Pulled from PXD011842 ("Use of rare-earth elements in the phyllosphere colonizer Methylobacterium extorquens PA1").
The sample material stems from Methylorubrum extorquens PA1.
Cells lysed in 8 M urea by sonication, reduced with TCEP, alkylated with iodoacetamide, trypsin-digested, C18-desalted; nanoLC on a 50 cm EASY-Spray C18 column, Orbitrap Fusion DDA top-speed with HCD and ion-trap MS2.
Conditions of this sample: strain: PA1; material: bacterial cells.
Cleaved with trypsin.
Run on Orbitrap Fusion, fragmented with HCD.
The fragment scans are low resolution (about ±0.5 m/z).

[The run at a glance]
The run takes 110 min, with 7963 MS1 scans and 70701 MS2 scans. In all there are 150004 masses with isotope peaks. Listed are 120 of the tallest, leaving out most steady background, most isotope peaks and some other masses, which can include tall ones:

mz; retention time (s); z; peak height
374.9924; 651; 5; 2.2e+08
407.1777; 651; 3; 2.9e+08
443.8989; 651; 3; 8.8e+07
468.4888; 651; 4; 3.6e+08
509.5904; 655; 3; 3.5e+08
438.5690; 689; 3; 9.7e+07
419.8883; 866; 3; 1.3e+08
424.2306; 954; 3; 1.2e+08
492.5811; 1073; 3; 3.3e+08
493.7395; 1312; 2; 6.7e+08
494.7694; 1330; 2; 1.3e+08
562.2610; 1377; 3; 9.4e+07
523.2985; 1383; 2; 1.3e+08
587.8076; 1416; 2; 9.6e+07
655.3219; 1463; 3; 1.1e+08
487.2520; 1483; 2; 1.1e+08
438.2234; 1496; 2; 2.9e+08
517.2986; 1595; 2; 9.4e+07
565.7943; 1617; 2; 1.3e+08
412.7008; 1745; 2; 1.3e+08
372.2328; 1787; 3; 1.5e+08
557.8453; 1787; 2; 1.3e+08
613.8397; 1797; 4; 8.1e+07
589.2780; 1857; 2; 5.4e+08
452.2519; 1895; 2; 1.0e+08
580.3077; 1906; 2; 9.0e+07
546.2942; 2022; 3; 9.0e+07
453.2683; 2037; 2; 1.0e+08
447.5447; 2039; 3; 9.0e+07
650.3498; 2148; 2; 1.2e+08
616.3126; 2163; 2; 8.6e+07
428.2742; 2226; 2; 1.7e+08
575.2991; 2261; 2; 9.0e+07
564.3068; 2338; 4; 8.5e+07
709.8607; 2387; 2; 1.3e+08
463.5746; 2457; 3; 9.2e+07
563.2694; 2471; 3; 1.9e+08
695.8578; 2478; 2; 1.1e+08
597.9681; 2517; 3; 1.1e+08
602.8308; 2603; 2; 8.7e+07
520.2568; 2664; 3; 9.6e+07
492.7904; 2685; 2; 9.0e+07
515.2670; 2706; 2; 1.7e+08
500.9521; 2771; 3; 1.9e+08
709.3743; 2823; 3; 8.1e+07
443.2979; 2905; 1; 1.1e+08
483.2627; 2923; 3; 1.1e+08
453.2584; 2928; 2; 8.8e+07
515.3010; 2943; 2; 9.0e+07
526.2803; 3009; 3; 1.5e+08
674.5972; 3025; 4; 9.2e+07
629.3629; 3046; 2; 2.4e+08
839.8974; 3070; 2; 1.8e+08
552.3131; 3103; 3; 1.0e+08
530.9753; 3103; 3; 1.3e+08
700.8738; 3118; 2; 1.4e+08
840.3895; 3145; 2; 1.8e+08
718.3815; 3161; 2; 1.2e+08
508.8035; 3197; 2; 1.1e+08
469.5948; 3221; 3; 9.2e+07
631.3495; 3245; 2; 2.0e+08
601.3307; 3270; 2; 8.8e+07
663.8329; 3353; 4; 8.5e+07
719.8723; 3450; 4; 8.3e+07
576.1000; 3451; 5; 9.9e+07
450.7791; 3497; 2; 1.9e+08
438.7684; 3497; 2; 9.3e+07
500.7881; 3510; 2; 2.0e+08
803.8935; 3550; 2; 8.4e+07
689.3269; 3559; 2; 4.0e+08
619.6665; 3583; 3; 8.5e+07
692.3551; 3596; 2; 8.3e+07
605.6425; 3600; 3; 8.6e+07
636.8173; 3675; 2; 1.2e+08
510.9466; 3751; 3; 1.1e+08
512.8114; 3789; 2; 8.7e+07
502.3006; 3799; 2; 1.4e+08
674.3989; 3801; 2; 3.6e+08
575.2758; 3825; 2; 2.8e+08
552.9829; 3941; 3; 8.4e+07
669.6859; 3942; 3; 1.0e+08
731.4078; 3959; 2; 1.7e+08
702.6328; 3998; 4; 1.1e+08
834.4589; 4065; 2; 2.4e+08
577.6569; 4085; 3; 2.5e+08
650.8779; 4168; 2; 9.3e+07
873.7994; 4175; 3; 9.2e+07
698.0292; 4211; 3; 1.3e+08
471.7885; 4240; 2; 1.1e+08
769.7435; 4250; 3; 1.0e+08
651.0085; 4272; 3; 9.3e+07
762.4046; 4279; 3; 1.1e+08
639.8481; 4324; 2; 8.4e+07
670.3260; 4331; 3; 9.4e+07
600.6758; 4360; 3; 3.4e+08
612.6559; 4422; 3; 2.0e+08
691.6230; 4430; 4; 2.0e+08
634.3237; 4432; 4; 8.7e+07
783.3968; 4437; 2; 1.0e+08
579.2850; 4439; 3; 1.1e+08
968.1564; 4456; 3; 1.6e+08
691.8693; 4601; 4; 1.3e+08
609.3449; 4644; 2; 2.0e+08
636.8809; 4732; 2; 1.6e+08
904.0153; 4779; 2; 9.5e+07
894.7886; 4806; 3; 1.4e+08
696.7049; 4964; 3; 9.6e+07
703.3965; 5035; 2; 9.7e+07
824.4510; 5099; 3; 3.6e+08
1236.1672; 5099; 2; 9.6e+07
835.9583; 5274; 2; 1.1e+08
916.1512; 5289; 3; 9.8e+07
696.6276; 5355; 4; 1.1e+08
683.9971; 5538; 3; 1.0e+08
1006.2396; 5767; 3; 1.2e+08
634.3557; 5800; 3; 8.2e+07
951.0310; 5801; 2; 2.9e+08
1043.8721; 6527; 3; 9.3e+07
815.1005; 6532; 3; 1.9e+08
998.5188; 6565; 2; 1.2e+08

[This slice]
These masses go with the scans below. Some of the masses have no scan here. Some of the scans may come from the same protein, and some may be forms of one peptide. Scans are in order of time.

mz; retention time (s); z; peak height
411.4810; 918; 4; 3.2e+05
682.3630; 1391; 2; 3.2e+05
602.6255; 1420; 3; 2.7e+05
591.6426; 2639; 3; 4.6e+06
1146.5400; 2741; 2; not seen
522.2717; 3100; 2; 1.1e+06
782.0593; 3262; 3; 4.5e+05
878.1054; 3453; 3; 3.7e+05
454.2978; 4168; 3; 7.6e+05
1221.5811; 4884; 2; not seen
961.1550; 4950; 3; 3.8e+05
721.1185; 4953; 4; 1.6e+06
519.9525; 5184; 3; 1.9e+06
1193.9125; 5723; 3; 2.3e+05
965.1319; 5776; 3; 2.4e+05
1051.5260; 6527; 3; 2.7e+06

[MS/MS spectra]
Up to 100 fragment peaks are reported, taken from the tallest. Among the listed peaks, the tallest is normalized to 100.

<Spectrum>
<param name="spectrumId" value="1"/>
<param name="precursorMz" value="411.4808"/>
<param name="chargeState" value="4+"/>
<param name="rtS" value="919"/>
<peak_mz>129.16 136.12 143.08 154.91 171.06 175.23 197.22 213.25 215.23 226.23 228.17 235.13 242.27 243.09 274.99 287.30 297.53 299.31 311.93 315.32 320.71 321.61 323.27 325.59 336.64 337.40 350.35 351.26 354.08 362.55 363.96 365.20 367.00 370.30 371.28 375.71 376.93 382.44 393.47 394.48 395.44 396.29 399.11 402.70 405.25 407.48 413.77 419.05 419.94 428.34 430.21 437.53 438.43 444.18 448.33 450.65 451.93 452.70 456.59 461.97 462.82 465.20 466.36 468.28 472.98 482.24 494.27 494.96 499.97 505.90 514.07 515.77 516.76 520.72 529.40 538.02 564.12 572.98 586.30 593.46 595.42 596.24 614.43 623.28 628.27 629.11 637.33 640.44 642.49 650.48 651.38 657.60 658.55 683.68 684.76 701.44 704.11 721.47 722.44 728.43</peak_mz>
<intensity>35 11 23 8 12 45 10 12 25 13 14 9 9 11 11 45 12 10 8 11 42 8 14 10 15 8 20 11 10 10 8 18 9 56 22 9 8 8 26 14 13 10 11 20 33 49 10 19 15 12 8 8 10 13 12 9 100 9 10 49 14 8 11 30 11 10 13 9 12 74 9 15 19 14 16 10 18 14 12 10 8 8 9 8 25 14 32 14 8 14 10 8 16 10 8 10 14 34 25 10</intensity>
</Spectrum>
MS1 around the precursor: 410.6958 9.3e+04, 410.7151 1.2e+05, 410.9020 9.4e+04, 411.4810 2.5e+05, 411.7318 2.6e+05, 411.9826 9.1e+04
Ion assignments:
175.23  y1 +R
640.44  y5
320.71  y5++
370.30  y6++ +V
451.93  y7++ +Y
515.77  y8++ +K
572.98  y9++ +N
637.33  y10++ +Q
701.44  y11++ +E
468.28  y11+++
505.90  y12+++ +L
242.27  b2 +KL
623.28  y5-NH3
136.12  Y immonium
Best candidate: KLEQNKYVPRPDR (confidence 0.50); or KIEQNKYVPRPDR (confidence 0.50)
Mass alone cannot separate the I and L versions.
Source protein: Putative pyridoxamine 5'-phosphate oxidase, putative flavin-nucleotide-binding protein (TK0001_0051, A0A2N9AH12, Methylorubrum extorquens)

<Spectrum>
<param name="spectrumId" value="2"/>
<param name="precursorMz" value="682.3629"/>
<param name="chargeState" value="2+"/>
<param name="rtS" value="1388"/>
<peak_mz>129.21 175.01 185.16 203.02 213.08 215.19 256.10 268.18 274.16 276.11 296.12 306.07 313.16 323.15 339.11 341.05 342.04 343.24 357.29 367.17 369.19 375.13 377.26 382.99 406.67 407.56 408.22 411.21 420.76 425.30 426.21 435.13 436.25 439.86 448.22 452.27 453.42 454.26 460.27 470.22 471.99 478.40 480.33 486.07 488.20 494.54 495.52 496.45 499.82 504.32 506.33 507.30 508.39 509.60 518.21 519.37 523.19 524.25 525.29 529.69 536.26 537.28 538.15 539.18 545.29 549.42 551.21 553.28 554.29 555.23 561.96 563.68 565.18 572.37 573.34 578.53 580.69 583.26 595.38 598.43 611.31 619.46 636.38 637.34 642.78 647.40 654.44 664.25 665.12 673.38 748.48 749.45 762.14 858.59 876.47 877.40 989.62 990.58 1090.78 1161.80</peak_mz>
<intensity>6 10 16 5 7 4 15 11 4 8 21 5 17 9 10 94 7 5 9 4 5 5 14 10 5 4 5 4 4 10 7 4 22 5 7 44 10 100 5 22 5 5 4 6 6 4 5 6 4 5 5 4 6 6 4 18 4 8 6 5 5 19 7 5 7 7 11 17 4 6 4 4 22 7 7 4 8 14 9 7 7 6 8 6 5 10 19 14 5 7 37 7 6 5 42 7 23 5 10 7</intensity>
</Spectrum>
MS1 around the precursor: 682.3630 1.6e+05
Ion assignments:
377.26  y3 +TTR
448.22  y4 +A
519.37  y5 +A
647.40  y6 +Q
748.48  y7 +T
876.47  y8 +Q
989.62  y9 +L
1090.78  y10 +T
274.16  b3 +TTA
858.59  y8-H2O
185.16  b2-H2O
256.10  b3-H2O
357.29  b4-H2O
470.22  b5-H2O
598.43  b6-H2O
460.27  a5
749.45  y7 13C
877.40  y8 13C
990.58  y9 13C
Best candidate: TTATLQTQAATTR (confidence 0.99)
Source protein: CbtB-domain containing protein (BK022_22960, A0A1S1P1A4, Methylorubrum extorquens)

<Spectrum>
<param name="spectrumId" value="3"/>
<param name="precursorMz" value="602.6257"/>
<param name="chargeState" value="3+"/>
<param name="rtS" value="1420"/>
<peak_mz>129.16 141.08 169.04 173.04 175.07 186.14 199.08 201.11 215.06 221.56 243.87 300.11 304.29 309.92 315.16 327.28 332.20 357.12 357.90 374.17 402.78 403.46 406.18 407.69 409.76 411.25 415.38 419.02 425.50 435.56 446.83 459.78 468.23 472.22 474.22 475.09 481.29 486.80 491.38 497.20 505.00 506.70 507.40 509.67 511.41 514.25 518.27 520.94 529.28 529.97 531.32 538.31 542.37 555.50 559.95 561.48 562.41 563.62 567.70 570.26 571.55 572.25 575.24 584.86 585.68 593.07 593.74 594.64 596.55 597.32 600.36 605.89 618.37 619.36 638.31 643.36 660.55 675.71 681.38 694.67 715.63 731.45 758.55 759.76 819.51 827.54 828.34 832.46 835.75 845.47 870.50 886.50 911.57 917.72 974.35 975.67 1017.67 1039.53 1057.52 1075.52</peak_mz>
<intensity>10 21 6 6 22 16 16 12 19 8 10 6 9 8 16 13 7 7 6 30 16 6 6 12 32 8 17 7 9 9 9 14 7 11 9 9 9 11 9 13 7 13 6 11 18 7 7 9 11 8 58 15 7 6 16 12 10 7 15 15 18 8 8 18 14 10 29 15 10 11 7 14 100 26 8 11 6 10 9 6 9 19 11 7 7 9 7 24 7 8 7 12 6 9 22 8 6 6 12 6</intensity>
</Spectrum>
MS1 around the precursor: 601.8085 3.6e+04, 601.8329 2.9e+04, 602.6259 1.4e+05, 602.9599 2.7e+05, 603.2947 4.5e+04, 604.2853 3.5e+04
Ion assignments:
175.07  y1 +R
304.29  y2 +E
474.22  y4 +AV
531.32  y5 +G
618.37  y6 +S
731.45  y7 +L
832.46  y8 +T
481.29  y9++ +E
643.36  b7
845.47  b9 +DS
974.35  b10 +E
1075.52  b11 +T
638.31  b13++ +LS
514.25  y5-NH3
600.36  y6-H2O
411.25  b4-NH3
468.23  b5-NH3
529.28  b11-H2O++
538.31  b6-H2O or b11++
619.36  y6 13C
Best candidate: KNANGASDSETLSGAVER (confidence 0.99)
Source protein: DNA-binding transcriptional regulator NtrC (glnG, A0A1S1P8H2, Methylorubrum extorquens)

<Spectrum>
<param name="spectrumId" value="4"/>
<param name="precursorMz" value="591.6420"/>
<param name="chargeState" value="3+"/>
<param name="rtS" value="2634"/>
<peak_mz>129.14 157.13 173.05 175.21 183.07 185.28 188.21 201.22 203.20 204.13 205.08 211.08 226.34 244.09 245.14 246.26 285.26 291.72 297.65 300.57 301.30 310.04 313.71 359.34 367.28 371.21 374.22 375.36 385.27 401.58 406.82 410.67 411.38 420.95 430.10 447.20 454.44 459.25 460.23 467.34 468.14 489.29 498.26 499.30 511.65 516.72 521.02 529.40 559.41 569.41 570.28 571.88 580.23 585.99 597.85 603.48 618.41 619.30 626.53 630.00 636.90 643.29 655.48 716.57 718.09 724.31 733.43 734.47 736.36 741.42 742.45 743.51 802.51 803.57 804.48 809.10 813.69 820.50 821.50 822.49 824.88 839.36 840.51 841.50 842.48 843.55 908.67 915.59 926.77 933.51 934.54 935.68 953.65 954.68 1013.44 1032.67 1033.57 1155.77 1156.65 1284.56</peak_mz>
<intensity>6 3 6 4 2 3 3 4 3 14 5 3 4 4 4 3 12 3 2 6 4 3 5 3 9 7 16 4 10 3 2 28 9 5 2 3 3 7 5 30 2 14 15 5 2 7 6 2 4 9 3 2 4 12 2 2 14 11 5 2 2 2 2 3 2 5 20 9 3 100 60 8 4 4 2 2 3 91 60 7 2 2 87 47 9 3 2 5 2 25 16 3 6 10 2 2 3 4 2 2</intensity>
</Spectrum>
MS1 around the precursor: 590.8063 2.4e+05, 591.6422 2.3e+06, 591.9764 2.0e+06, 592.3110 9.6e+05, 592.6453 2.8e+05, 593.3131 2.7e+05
Ion assignments:
175.21  y1 +R
374.22  y3 +KA
489.29  y4 +D
618.41  y5 +E
733.43  y6 +D
820.50  y7 +S
410.67  y7++
933.51  y8 +I
467.34  y8++
1032.67  y9 +V
809.10  y15++
385.27  b3 +RLD
498.26  b4 +L
569.41  b5 +A
285.26  b5++
626.53  b6 +G
313.71  b6++
741.42  b7 +D
371.21  b7++
840.51  b8 +V
953.65  b9 +I
521.02  b10++ +S
1155.77  b11 +D
157.13  y1-H2O
802.51  y7-H2O
129.14  a1
367.28  b3-H2O or y6++
585.99  precursor-H2O+++
375.36  y3 13C
499.30  b4 13C
570.28  b5 13C
734.47  y6 13C
742.45  b7 13C
821.50  y7 13C
841.50  b8 13C
934.54  y8 13C
1156.65  b11 13C
Best candidate: RLDLAGDVISDEDKAR (confidence 0.99)
Source protein: Putative pyridoxamine 5'-phosphate oxidase, putative flavin-nucleotide-binding protein (TK0001_0051, A0A2N9AH12, Methylorubrum extorquens)

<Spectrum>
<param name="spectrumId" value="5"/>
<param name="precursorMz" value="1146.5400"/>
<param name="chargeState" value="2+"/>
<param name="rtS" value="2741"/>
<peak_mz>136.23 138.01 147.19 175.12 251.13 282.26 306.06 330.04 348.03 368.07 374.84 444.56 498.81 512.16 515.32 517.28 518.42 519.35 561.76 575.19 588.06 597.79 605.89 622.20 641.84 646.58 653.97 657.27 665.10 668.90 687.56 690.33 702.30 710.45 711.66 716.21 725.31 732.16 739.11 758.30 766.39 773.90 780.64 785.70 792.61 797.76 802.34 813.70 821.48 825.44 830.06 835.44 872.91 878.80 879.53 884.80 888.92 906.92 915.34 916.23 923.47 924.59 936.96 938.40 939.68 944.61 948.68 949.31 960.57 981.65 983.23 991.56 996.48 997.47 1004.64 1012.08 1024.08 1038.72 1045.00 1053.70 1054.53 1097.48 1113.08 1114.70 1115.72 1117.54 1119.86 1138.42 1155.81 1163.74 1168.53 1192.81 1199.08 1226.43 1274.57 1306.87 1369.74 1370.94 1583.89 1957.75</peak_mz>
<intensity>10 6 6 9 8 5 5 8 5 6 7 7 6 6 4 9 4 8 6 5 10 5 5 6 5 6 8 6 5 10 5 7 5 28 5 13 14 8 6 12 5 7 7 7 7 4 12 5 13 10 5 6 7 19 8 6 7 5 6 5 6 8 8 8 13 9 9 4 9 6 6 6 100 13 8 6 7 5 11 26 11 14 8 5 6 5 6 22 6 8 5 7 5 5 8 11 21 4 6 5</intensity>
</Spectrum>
Ion assignments: nothing assigned
Best candidate: unidentified

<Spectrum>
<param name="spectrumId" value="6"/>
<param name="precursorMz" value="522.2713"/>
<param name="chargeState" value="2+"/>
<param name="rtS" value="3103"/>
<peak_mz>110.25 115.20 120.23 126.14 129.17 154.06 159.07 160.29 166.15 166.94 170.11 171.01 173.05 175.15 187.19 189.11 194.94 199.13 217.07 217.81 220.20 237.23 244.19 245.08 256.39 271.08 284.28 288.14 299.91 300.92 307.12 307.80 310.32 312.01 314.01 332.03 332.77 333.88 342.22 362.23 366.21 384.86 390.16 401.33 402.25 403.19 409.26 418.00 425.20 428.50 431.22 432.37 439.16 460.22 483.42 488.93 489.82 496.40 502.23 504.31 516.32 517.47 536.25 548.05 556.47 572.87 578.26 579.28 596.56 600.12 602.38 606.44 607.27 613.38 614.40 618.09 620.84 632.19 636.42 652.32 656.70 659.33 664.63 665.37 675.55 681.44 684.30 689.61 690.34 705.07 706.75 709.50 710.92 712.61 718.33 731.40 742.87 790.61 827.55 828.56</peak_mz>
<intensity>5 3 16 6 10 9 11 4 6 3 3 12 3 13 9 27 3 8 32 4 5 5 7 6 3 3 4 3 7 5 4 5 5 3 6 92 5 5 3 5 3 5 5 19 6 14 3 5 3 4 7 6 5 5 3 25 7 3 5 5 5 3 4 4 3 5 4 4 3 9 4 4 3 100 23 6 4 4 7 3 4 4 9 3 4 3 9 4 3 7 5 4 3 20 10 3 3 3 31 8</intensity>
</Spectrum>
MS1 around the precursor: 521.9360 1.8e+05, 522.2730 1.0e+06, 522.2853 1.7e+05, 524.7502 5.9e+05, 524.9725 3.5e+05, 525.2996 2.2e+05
Ion assignments:
175.15  y1 +R
288.14  y2 +I
401.33  y3 +L
516.32  y4 +D
613.38  y5 +P
712.61  y6 +V
827.55  y7 +D
217.07  b2 +SE
332.03  b3 +D
431.22  b4 +V
199.13  b2-H2O
189.11  a2
403.19  a4
402.25  y3 13C
614.40  y5 13C
828.56  y7 13C
Best candidate: SEDVPDLIR (confidence 0.99)
Source protein: DNA-binding transcriptional regulator NtrC (glnG, A0A1S1P8H2, Methylorubrum extorquens)

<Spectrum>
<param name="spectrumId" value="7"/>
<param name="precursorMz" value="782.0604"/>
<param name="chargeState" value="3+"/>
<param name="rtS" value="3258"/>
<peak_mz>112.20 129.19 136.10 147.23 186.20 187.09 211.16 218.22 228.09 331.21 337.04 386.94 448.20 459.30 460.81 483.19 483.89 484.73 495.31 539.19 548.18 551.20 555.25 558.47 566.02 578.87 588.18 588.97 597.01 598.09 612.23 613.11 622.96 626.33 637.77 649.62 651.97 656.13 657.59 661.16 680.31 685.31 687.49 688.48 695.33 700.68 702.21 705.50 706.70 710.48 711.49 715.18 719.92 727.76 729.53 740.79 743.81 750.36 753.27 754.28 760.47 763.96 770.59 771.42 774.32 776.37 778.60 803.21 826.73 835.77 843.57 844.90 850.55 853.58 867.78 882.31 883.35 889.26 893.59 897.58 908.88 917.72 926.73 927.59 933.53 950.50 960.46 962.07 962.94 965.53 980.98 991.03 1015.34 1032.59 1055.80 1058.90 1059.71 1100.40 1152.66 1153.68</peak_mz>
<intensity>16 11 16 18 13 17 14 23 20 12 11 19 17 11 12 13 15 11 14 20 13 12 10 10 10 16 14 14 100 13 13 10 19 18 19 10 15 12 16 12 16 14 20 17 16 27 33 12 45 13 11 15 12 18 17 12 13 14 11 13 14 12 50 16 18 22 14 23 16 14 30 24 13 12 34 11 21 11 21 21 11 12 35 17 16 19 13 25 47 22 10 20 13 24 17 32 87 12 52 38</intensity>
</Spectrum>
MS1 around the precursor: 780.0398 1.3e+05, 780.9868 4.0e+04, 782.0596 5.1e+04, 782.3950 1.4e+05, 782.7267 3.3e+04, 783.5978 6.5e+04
Ion assignments:
147.23  y1 +K
218.22  y2 +A
448.20  y4 +TE
1152.66  y10
826.73  y14++
883.35  y15++ +L
926.73  y16++ +S
962.07  y17++ +A
1058.90  y19++ +GH
706.70  y19+++
228.09  b2 +VQ
597.01  b11++
702.21  b13++ +PL
803.21  b15++ +MA
867.78  b16++ +E
129.19  y1-H2O
776.37  precursor-H2O+++
136.10  Y immonium
1153.68  y10 13C
Best candidate: VQGHASLLRDDPLMAEYTEAK (confidence 0.99)
Source protein: Putative pyridoxamine 5'-phosphate oxidase, putative flavin-nucleotide-binding protein (TK0001_0051, A0A2N9AH12, Methylorubrum extorquens)

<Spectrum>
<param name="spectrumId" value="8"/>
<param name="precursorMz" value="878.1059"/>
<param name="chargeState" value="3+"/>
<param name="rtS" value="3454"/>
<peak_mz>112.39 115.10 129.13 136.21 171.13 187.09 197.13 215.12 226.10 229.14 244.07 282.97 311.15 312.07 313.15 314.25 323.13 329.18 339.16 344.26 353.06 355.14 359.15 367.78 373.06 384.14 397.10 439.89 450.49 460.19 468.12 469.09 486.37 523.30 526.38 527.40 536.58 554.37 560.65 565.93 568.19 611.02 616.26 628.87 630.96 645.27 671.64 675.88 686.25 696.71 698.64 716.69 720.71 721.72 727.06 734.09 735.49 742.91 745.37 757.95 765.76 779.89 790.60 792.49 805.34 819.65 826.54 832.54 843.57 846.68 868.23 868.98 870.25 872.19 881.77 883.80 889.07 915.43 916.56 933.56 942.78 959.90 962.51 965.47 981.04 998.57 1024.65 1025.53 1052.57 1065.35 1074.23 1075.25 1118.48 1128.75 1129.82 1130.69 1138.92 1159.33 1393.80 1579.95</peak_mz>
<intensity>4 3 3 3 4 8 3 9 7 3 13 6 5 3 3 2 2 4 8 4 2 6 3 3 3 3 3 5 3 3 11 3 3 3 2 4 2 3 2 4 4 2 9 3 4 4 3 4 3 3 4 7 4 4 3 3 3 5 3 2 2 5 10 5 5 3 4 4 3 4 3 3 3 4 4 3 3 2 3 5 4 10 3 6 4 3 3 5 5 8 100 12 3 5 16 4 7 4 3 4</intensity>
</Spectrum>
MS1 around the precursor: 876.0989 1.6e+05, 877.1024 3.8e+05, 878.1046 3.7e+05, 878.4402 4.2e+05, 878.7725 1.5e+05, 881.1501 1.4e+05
Ion assignments:
359.15  y3 +LAR
616.26  y6 +GTV
1393.80  y12
790.60  y14++ +GE
1074.23  y20++
244.07  b3 +AAT
486.37  b5 +IE
1129.82  y21-H2O++
339.16  b4-H2O
468.12  b5-H2O
115.10  a2
136.21  Y immonium
469.09  b5-H2O 13C
Best candidate: AATIEPGQTIAGEHQGEYYGTVLAR (confidence 0.98)
Source protein: Class I SAM-dependent methyltransferase (KEC54_27085, A0AAX3WGZ1, Methylorubrum extorquens)

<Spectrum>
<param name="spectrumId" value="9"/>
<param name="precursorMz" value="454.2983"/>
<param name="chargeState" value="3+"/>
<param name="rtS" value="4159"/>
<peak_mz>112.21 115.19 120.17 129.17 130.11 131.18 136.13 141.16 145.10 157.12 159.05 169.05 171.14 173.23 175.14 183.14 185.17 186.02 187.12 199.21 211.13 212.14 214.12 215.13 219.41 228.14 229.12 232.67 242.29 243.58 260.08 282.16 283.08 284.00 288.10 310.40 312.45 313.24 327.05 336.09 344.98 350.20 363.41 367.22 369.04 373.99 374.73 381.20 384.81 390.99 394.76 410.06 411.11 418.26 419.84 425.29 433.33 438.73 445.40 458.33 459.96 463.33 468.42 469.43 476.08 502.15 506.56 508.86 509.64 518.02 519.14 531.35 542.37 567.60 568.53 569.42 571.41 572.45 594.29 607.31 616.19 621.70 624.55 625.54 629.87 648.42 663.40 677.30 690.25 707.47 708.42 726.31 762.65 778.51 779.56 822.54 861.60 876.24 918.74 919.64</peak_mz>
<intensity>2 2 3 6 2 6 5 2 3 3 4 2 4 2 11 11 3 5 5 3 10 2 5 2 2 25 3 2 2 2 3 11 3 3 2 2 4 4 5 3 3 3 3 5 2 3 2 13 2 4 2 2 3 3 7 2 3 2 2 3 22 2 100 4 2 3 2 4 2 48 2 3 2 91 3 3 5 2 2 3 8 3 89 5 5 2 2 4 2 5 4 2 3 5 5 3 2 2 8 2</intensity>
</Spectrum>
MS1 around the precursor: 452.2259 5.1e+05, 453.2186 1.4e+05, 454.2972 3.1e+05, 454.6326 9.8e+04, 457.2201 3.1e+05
Ion assignments:
175.14  y1 +R
569.42  y5
468.42  y8++ +PLR
518.02  y9++ +V
567.60  y10++ +V
624.55  y11++ +N
228.14  b2 +LN
459.96  y8-NH3++
211.13  b2-NH3
Best candidate: LNVVPLRLPALR (confidence 0.99)
Source protein: DNA-binding transcriptional regulator NtrC (glnG, A0A1S1P8H2, Methylorubrum extorquens)

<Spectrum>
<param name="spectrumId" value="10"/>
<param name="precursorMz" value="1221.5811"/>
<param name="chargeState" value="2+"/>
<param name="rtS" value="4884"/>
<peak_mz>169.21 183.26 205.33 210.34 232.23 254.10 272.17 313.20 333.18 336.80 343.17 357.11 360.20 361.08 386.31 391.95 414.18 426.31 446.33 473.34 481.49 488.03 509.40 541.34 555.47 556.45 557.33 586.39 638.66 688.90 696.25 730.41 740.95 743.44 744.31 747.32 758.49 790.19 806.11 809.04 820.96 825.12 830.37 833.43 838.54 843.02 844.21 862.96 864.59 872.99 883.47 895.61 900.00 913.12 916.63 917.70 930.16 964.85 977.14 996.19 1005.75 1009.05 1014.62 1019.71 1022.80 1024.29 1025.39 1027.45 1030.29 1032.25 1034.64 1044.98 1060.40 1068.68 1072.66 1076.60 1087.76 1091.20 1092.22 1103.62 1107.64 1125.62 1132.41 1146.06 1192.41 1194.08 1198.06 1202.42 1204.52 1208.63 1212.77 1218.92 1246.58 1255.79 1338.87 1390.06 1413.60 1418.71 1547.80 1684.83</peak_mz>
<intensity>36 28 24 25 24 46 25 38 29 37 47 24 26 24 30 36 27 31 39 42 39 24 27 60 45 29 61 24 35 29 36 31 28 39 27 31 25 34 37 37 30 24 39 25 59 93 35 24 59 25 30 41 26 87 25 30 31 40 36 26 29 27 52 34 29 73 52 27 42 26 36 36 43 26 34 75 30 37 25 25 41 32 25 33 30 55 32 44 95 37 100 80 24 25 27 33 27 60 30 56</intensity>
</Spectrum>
Ion assignments:
333.18  y3 +ASR
446.33  y4 +I
864.59  y8
1076.60  y10 +PD
1204.52  y11 +Q
1418.71  y13 +TI
1547.80  y14 +E
1684.83  y15 +H
843.02  y15++
473.34  b4
758.49  b6 +WV
895.61  b7 +H
1024.29  b8 +E
1125.62  b9 +T
1107.64  y19++ or b9-H2O
1212.77  precursor-H2O++
1025.39  b8 13C
Best candidate: LDEDWVHETIQPDEAAFIASR (confidence 0.99)
Source protein: Putative pyridoxamine 5'-phosphate oxidase, putative flavin-nucleotide-binding protein (TK0001_0051, A0A2N9AH12, Methylorubrum extorquens)

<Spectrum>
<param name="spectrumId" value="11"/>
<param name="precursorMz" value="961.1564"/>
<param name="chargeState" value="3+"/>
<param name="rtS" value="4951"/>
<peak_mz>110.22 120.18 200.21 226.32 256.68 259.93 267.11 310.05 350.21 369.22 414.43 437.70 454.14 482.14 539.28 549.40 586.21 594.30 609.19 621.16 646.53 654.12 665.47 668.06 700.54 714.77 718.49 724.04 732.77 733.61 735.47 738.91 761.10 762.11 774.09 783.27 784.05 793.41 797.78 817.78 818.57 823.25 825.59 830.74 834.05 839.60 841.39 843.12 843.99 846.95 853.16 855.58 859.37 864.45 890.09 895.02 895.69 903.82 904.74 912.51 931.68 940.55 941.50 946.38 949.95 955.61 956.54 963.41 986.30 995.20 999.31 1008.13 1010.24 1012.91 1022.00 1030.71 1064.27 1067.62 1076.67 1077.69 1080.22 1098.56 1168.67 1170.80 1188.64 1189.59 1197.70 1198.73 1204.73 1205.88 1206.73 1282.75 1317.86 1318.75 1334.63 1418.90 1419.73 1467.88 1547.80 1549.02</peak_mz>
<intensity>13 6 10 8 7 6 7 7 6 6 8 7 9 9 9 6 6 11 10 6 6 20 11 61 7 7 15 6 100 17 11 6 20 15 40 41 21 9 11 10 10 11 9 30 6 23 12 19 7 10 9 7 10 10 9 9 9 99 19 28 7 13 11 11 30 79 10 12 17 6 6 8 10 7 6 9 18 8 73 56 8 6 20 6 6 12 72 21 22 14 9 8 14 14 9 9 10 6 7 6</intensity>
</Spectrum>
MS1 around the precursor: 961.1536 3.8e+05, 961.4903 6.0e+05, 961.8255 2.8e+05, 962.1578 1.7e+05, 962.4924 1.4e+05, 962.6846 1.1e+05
Against scan 10, the neutral mass is about 439.30 Da heavier. Shared peaks include scan 10's y8, y10, y11, y13, y14 and y15++. Moved by the same mass: that scan's b4 to 912.51 (b8 here), b6 to 1197.70 (b10 here), b7 to 1334.63 (b11 here).
Ion assignments:
735.47  y7
864.45  y8 +E
1076.67  y10 +PD
1204.73  y11 +Q
1418.90  y13 +TI
1547.80  y14 +E
843.12  y15++ +H
738.91  y19+++
912.51  b8
1197.70  b10 +WV
1334.63  b11 +H
668.06  b11++
732.77  b12++ +E
783.27  b13++ +T
839.60  b14++ +I
903.82  b15++ +Q
646.53  y6-H2O
718.49  y7-NH3
834.05  y15-H2O++
830.74  b14-H2O++
774.09  b13-H2O++ or y14++
1317.86  y12 or b11-NH3
955.61  precursor-H2O+++
110.22  H immonium
120.18  F immonium
1077.69  y10 13C
1198.73  b10 13C
1205.88  y11 13C
Best candidate: LAVRLDEDWVHETIQPDEAAFIASR (confidence 0.99)
Source protein: Putative pyridoxamine 5'-phosphate oxidase, putative flavin-nucleotide-binding protein (TK0001_0051, A0A2N9AH12, Methylorubrum extorquens)

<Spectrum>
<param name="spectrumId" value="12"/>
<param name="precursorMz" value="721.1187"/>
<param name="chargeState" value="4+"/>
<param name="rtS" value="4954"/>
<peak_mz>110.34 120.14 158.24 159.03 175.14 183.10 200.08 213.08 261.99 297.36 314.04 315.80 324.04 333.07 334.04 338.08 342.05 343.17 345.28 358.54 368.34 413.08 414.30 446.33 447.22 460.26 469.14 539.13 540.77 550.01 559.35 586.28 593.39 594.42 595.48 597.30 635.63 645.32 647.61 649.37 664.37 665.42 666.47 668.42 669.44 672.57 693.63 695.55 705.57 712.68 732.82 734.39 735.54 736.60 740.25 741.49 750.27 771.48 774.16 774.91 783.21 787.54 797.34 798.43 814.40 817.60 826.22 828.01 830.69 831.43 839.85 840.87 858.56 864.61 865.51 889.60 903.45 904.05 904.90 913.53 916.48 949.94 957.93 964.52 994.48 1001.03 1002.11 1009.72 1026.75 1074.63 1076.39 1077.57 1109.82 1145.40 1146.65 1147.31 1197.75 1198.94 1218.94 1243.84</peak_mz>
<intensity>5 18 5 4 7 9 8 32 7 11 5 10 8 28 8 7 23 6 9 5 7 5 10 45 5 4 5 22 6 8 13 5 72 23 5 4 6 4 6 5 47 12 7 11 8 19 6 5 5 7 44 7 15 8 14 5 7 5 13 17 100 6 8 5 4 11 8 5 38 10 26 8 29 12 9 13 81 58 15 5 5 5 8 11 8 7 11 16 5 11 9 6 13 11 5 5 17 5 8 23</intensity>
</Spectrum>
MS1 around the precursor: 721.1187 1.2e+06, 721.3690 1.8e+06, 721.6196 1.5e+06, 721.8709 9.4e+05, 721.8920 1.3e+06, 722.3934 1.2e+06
The same neutral mass as scan 11, in a different charge state and at about the same time. Recurring here: scan 11's b10, b12++, b13++, b14++, y7, y8 and y10.
Ion assignments:
175.14  y1 +R
446.33  y4 +IAS
593.39  y5 +F
297.36  y5++
664.37  y6 +A
735.54  y7 +A
864.61  y8 +E
1076.39  y10 +PD
539.13  y10++
668.42  b6
797.34  b7 +E
550.01  b9++ +DW
1197.75  b10 +V
732.82  b12++ +HE
783.21  b13++ +T
839.85  b14++ +I
1009.72  b17++ +QPD
1109.82  b19++ +EA
740.25  b19+++
1145.40  b20++ +A
1218.94  b21++ +F
830.69  b14-H2O++
333.07  y3 or y6++
774.16  b13-H2O++ or y14++
903.45  b15++ or b24+++
120.14  F immonium
447.22  y4 13C
594.42  y5 13C
665.42  y6 13C
736.60  y7 13C
798.43  b7 13C
1077.57  y10 13C
1198.94  b10 13C
Best candidate: LAVRLDEDWVHETIQPDEAAFIASR (confidence 0.98)
Source protein: Putative pyridoxamine 5'-phosphate oxidase, putative flavin-nucleotide-binding protein (TK0001_0051, A0A2N9AH12, Methylorubrum extorquens)

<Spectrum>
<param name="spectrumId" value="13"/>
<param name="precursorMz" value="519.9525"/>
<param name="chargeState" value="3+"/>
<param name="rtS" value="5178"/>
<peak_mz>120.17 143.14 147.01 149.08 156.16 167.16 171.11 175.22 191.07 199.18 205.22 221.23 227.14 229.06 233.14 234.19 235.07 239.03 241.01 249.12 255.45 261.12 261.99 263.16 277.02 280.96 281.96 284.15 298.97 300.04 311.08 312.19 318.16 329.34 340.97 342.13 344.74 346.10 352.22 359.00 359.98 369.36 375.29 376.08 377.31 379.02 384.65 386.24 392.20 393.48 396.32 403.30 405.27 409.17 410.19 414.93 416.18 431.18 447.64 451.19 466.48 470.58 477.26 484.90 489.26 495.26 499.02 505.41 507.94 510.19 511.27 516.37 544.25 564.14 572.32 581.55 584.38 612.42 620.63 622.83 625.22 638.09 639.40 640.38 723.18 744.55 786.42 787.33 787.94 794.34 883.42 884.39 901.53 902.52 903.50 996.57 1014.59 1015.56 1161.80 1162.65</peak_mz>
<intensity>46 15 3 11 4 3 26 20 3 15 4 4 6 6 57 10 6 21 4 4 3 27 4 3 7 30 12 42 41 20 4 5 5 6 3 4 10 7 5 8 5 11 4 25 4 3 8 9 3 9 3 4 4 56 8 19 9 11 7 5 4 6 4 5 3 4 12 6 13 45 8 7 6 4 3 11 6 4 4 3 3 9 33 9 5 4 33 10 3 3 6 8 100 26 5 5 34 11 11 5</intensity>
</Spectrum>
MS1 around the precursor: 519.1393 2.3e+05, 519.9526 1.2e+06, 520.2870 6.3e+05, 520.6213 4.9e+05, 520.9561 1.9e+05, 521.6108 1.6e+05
Ion assignments:
175.22  y1 +R
312.19  y2 +H
409.17  y3 +P
510.19  y4 +T
639.40  y5 +E
786.42  y6 +F
901.53  y7 +D
1014.59  y8 +I
507.94  y8++
1161.80  y9 +F
581.55  y9++
638.09  y10++ +L
171.11  b2 +IG
284.15  b3 +L
199.18  b4++ +L
544.25  b5 +F
499.02  y8-H2O++
143.14  a2
369.36  a4
120.17  F immonium
410.19  y3 13C
511.27  y4 13C
640.38  y5 13C
787.33  y6 13C
902.52  y7 13C
1015.56  y8 13C
1162.65  y9 13C
Best candidate: IGLLFIDFETPHR (confidence 0.99)
Source protein: Putative pyridoxamine 5'-phosphate oxidase, putative flavin-nucleotide-binding protein (TK0001_0051, A0A2N9AH12, Methylorubrum extorquens)

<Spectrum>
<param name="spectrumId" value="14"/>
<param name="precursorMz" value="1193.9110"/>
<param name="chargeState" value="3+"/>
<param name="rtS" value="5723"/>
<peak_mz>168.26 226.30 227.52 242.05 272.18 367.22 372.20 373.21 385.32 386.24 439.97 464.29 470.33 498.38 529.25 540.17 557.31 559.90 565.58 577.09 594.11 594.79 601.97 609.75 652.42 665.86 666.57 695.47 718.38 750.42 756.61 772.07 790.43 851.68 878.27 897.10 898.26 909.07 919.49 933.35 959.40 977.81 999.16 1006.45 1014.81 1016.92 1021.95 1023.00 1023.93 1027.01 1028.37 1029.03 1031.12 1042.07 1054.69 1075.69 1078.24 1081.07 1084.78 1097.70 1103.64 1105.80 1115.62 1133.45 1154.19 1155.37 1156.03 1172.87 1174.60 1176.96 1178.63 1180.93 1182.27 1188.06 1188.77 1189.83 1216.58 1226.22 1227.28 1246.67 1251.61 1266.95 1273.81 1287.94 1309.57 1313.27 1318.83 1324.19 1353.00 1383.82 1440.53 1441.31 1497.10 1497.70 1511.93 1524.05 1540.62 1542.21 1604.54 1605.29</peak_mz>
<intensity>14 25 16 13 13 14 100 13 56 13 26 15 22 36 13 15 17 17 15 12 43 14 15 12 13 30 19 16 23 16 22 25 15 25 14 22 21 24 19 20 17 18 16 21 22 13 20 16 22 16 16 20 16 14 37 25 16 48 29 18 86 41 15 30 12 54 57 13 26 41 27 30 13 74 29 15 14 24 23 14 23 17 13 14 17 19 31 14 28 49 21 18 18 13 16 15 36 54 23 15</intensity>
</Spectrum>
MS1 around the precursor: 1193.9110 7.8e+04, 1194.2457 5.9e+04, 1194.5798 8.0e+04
Ion assignments: nothing assigned
Best candidate: unknown

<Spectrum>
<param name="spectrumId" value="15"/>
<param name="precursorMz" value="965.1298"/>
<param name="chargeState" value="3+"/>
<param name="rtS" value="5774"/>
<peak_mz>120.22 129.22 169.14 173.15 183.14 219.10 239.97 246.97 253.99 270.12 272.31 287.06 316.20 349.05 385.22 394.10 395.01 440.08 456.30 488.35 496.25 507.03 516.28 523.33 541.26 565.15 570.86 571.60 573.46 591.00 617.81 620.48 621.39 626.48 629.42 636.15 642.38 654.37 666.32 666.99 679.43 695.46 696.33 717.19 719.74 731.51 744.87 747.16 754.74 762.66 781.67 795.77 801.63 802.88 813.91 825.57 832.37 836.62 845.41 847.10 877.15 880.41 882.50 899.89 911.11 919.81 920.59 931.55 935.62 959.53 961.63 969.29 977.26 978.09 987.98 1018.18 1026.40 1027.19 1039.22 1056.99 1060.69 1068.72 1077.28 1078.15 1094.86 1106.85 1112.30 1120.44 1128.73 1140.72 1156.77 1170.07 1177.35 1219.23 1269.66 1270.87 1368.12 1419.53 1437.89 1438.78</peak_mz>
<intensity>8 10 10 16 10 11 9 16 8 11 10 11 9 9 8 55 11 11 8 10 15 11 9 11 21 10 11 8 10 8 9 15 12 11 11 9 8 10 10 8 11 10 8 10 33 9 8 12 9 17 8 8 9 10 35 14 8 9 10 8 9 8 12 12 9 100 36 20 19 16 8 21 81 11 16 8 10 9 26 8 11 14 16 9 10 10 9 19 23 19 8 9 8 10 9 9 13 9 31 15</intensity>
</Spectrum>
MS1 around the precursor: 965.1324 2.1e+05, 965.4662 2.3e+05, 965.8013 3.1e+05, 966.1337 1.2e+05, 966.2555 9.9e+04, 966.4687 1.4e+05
Ion assignments:
762.66  y8
1140.72  y11 +SYK
620.48  y12++ +V
1437.89  y14 +PT
719.74  y14++
813.91  y16++ +GM
919.81  y18++ +PD
977.26  y19++ +D
1077.28  y21++ +TV
1177.35  y23++ +LS
246.97  b2 +DM
394.10  b3 +F
541.26  b4 +F
654.37  b5 +L
129.22  y1-H2O
523.33  b4-H2O
219.10  a2
959.53  precursor-H2O+++
120.22  F immonium
395.01  b3 13C
1438.78  y14 13C
Best candidate: DMFFLSTVDPDGMPTVSYKGGPTGFVK (confidence 0.99)
Source protein: Putative pyridoxamine 5'-phosphate oxidase, putative flavin-nucleotide-binding protein (TK0001_0051, A0A2N9AH12, Methylorubrum extorquens)

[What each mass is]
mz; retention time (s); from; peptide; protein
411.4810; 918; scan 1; KLEQNKYVPRPDR (I or L uncertain); Putative pyridoxamine 5'-phosphate oxidase, putative flavin-nucleotide-binding protein (A0A2N9AH12)
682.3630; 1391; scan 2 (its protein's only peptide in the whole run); TTATLQTQAATTR; CbtB-domain containing protein (A0A1S1P1A4) (rests on one peptide)
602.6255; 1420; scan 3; KNANGASDSETLSGAVER; glnG
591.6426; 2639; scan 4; RLDLAGDVISDEDKAR; Putative pyridoxamine 5'-phosphate oxidase, putative flavin-nucleotide-binding protein (A0A2N9AH12)
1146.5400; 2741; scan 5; unknown; -
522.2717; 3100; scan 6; SEDVPDLIR; glnG
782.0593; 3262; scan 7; VQGHASLLRDDPLMAEYTEAK; Putative pyridoxamine 5'-phosphate oxidase, putative flavin-nucleotide-binding protein (A0A2N9AH12)
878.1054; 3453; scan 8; AATIEPGQTIAGEHQGEYYGTVLAR; Class I SAM-dependent methyltransferase (A0AAX3WGZ1)
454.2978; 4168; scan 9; LNVVPLRLPALR; glnG
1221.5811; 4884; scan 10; LDEDWVHETIQPDEAAFIASR; Putative pyridoxamine 5'-phosphate oxidase, putative flavin-nucleotide-binding protein (A0A2N9AH12)
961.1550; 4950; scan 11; LAVRLDEDWVHETIQPDEAAFIASR; Putative pyridoxamine 5'-phosphate oxidase, putative flavin-nucleotide-binding protein (A0A2N9AH12)
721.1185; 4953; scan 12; LAVRLDEDWVHETIQPDEAAFIASR; Putative pyridoxamine 5'-phosphate oxidase, putative flavin-nucleotide-binding protein (A0A2N9AH12)
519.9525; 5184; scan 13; IGLLFIDFETPHR; Putative pyridoxamine 5'-phosphate oxidase, putative flavin-nucleotide-binding protein (A0A2N9AH12)
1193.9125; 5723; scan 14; unknown; -
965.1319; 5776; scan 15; DMFFLSTVDPDGMPTVSYKGGPTGFVK; Putative pyridoxamine 5'-phosphate oxidase, putative flavin-nucleotide-binding protein (A0A2N9AH12)
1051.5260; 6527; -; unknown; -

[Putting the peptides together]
- Scans 1, 4, 7, 10, 11, 12, 13 and 15: 7 peptides of Putative pyridoxamine 5'-phosphate oxidase, putative flavin-nucleotide-binding protein (TK0001_0051, A0A2N9AH12, Methylorubrum extorquens). These scans cover residues 21-72, 102-114, 117-137, 160-172 and 181-196 of its 217 residues.
- Scans 3, 6 and 9: 3 peptides of DNA-binding transcriptional regulator NtrC (glnG, A0A1S1P8H2, Methylorubrum extorquens). These scans cover residues 300-311, 314-322 and 401-418 of its 490 residues.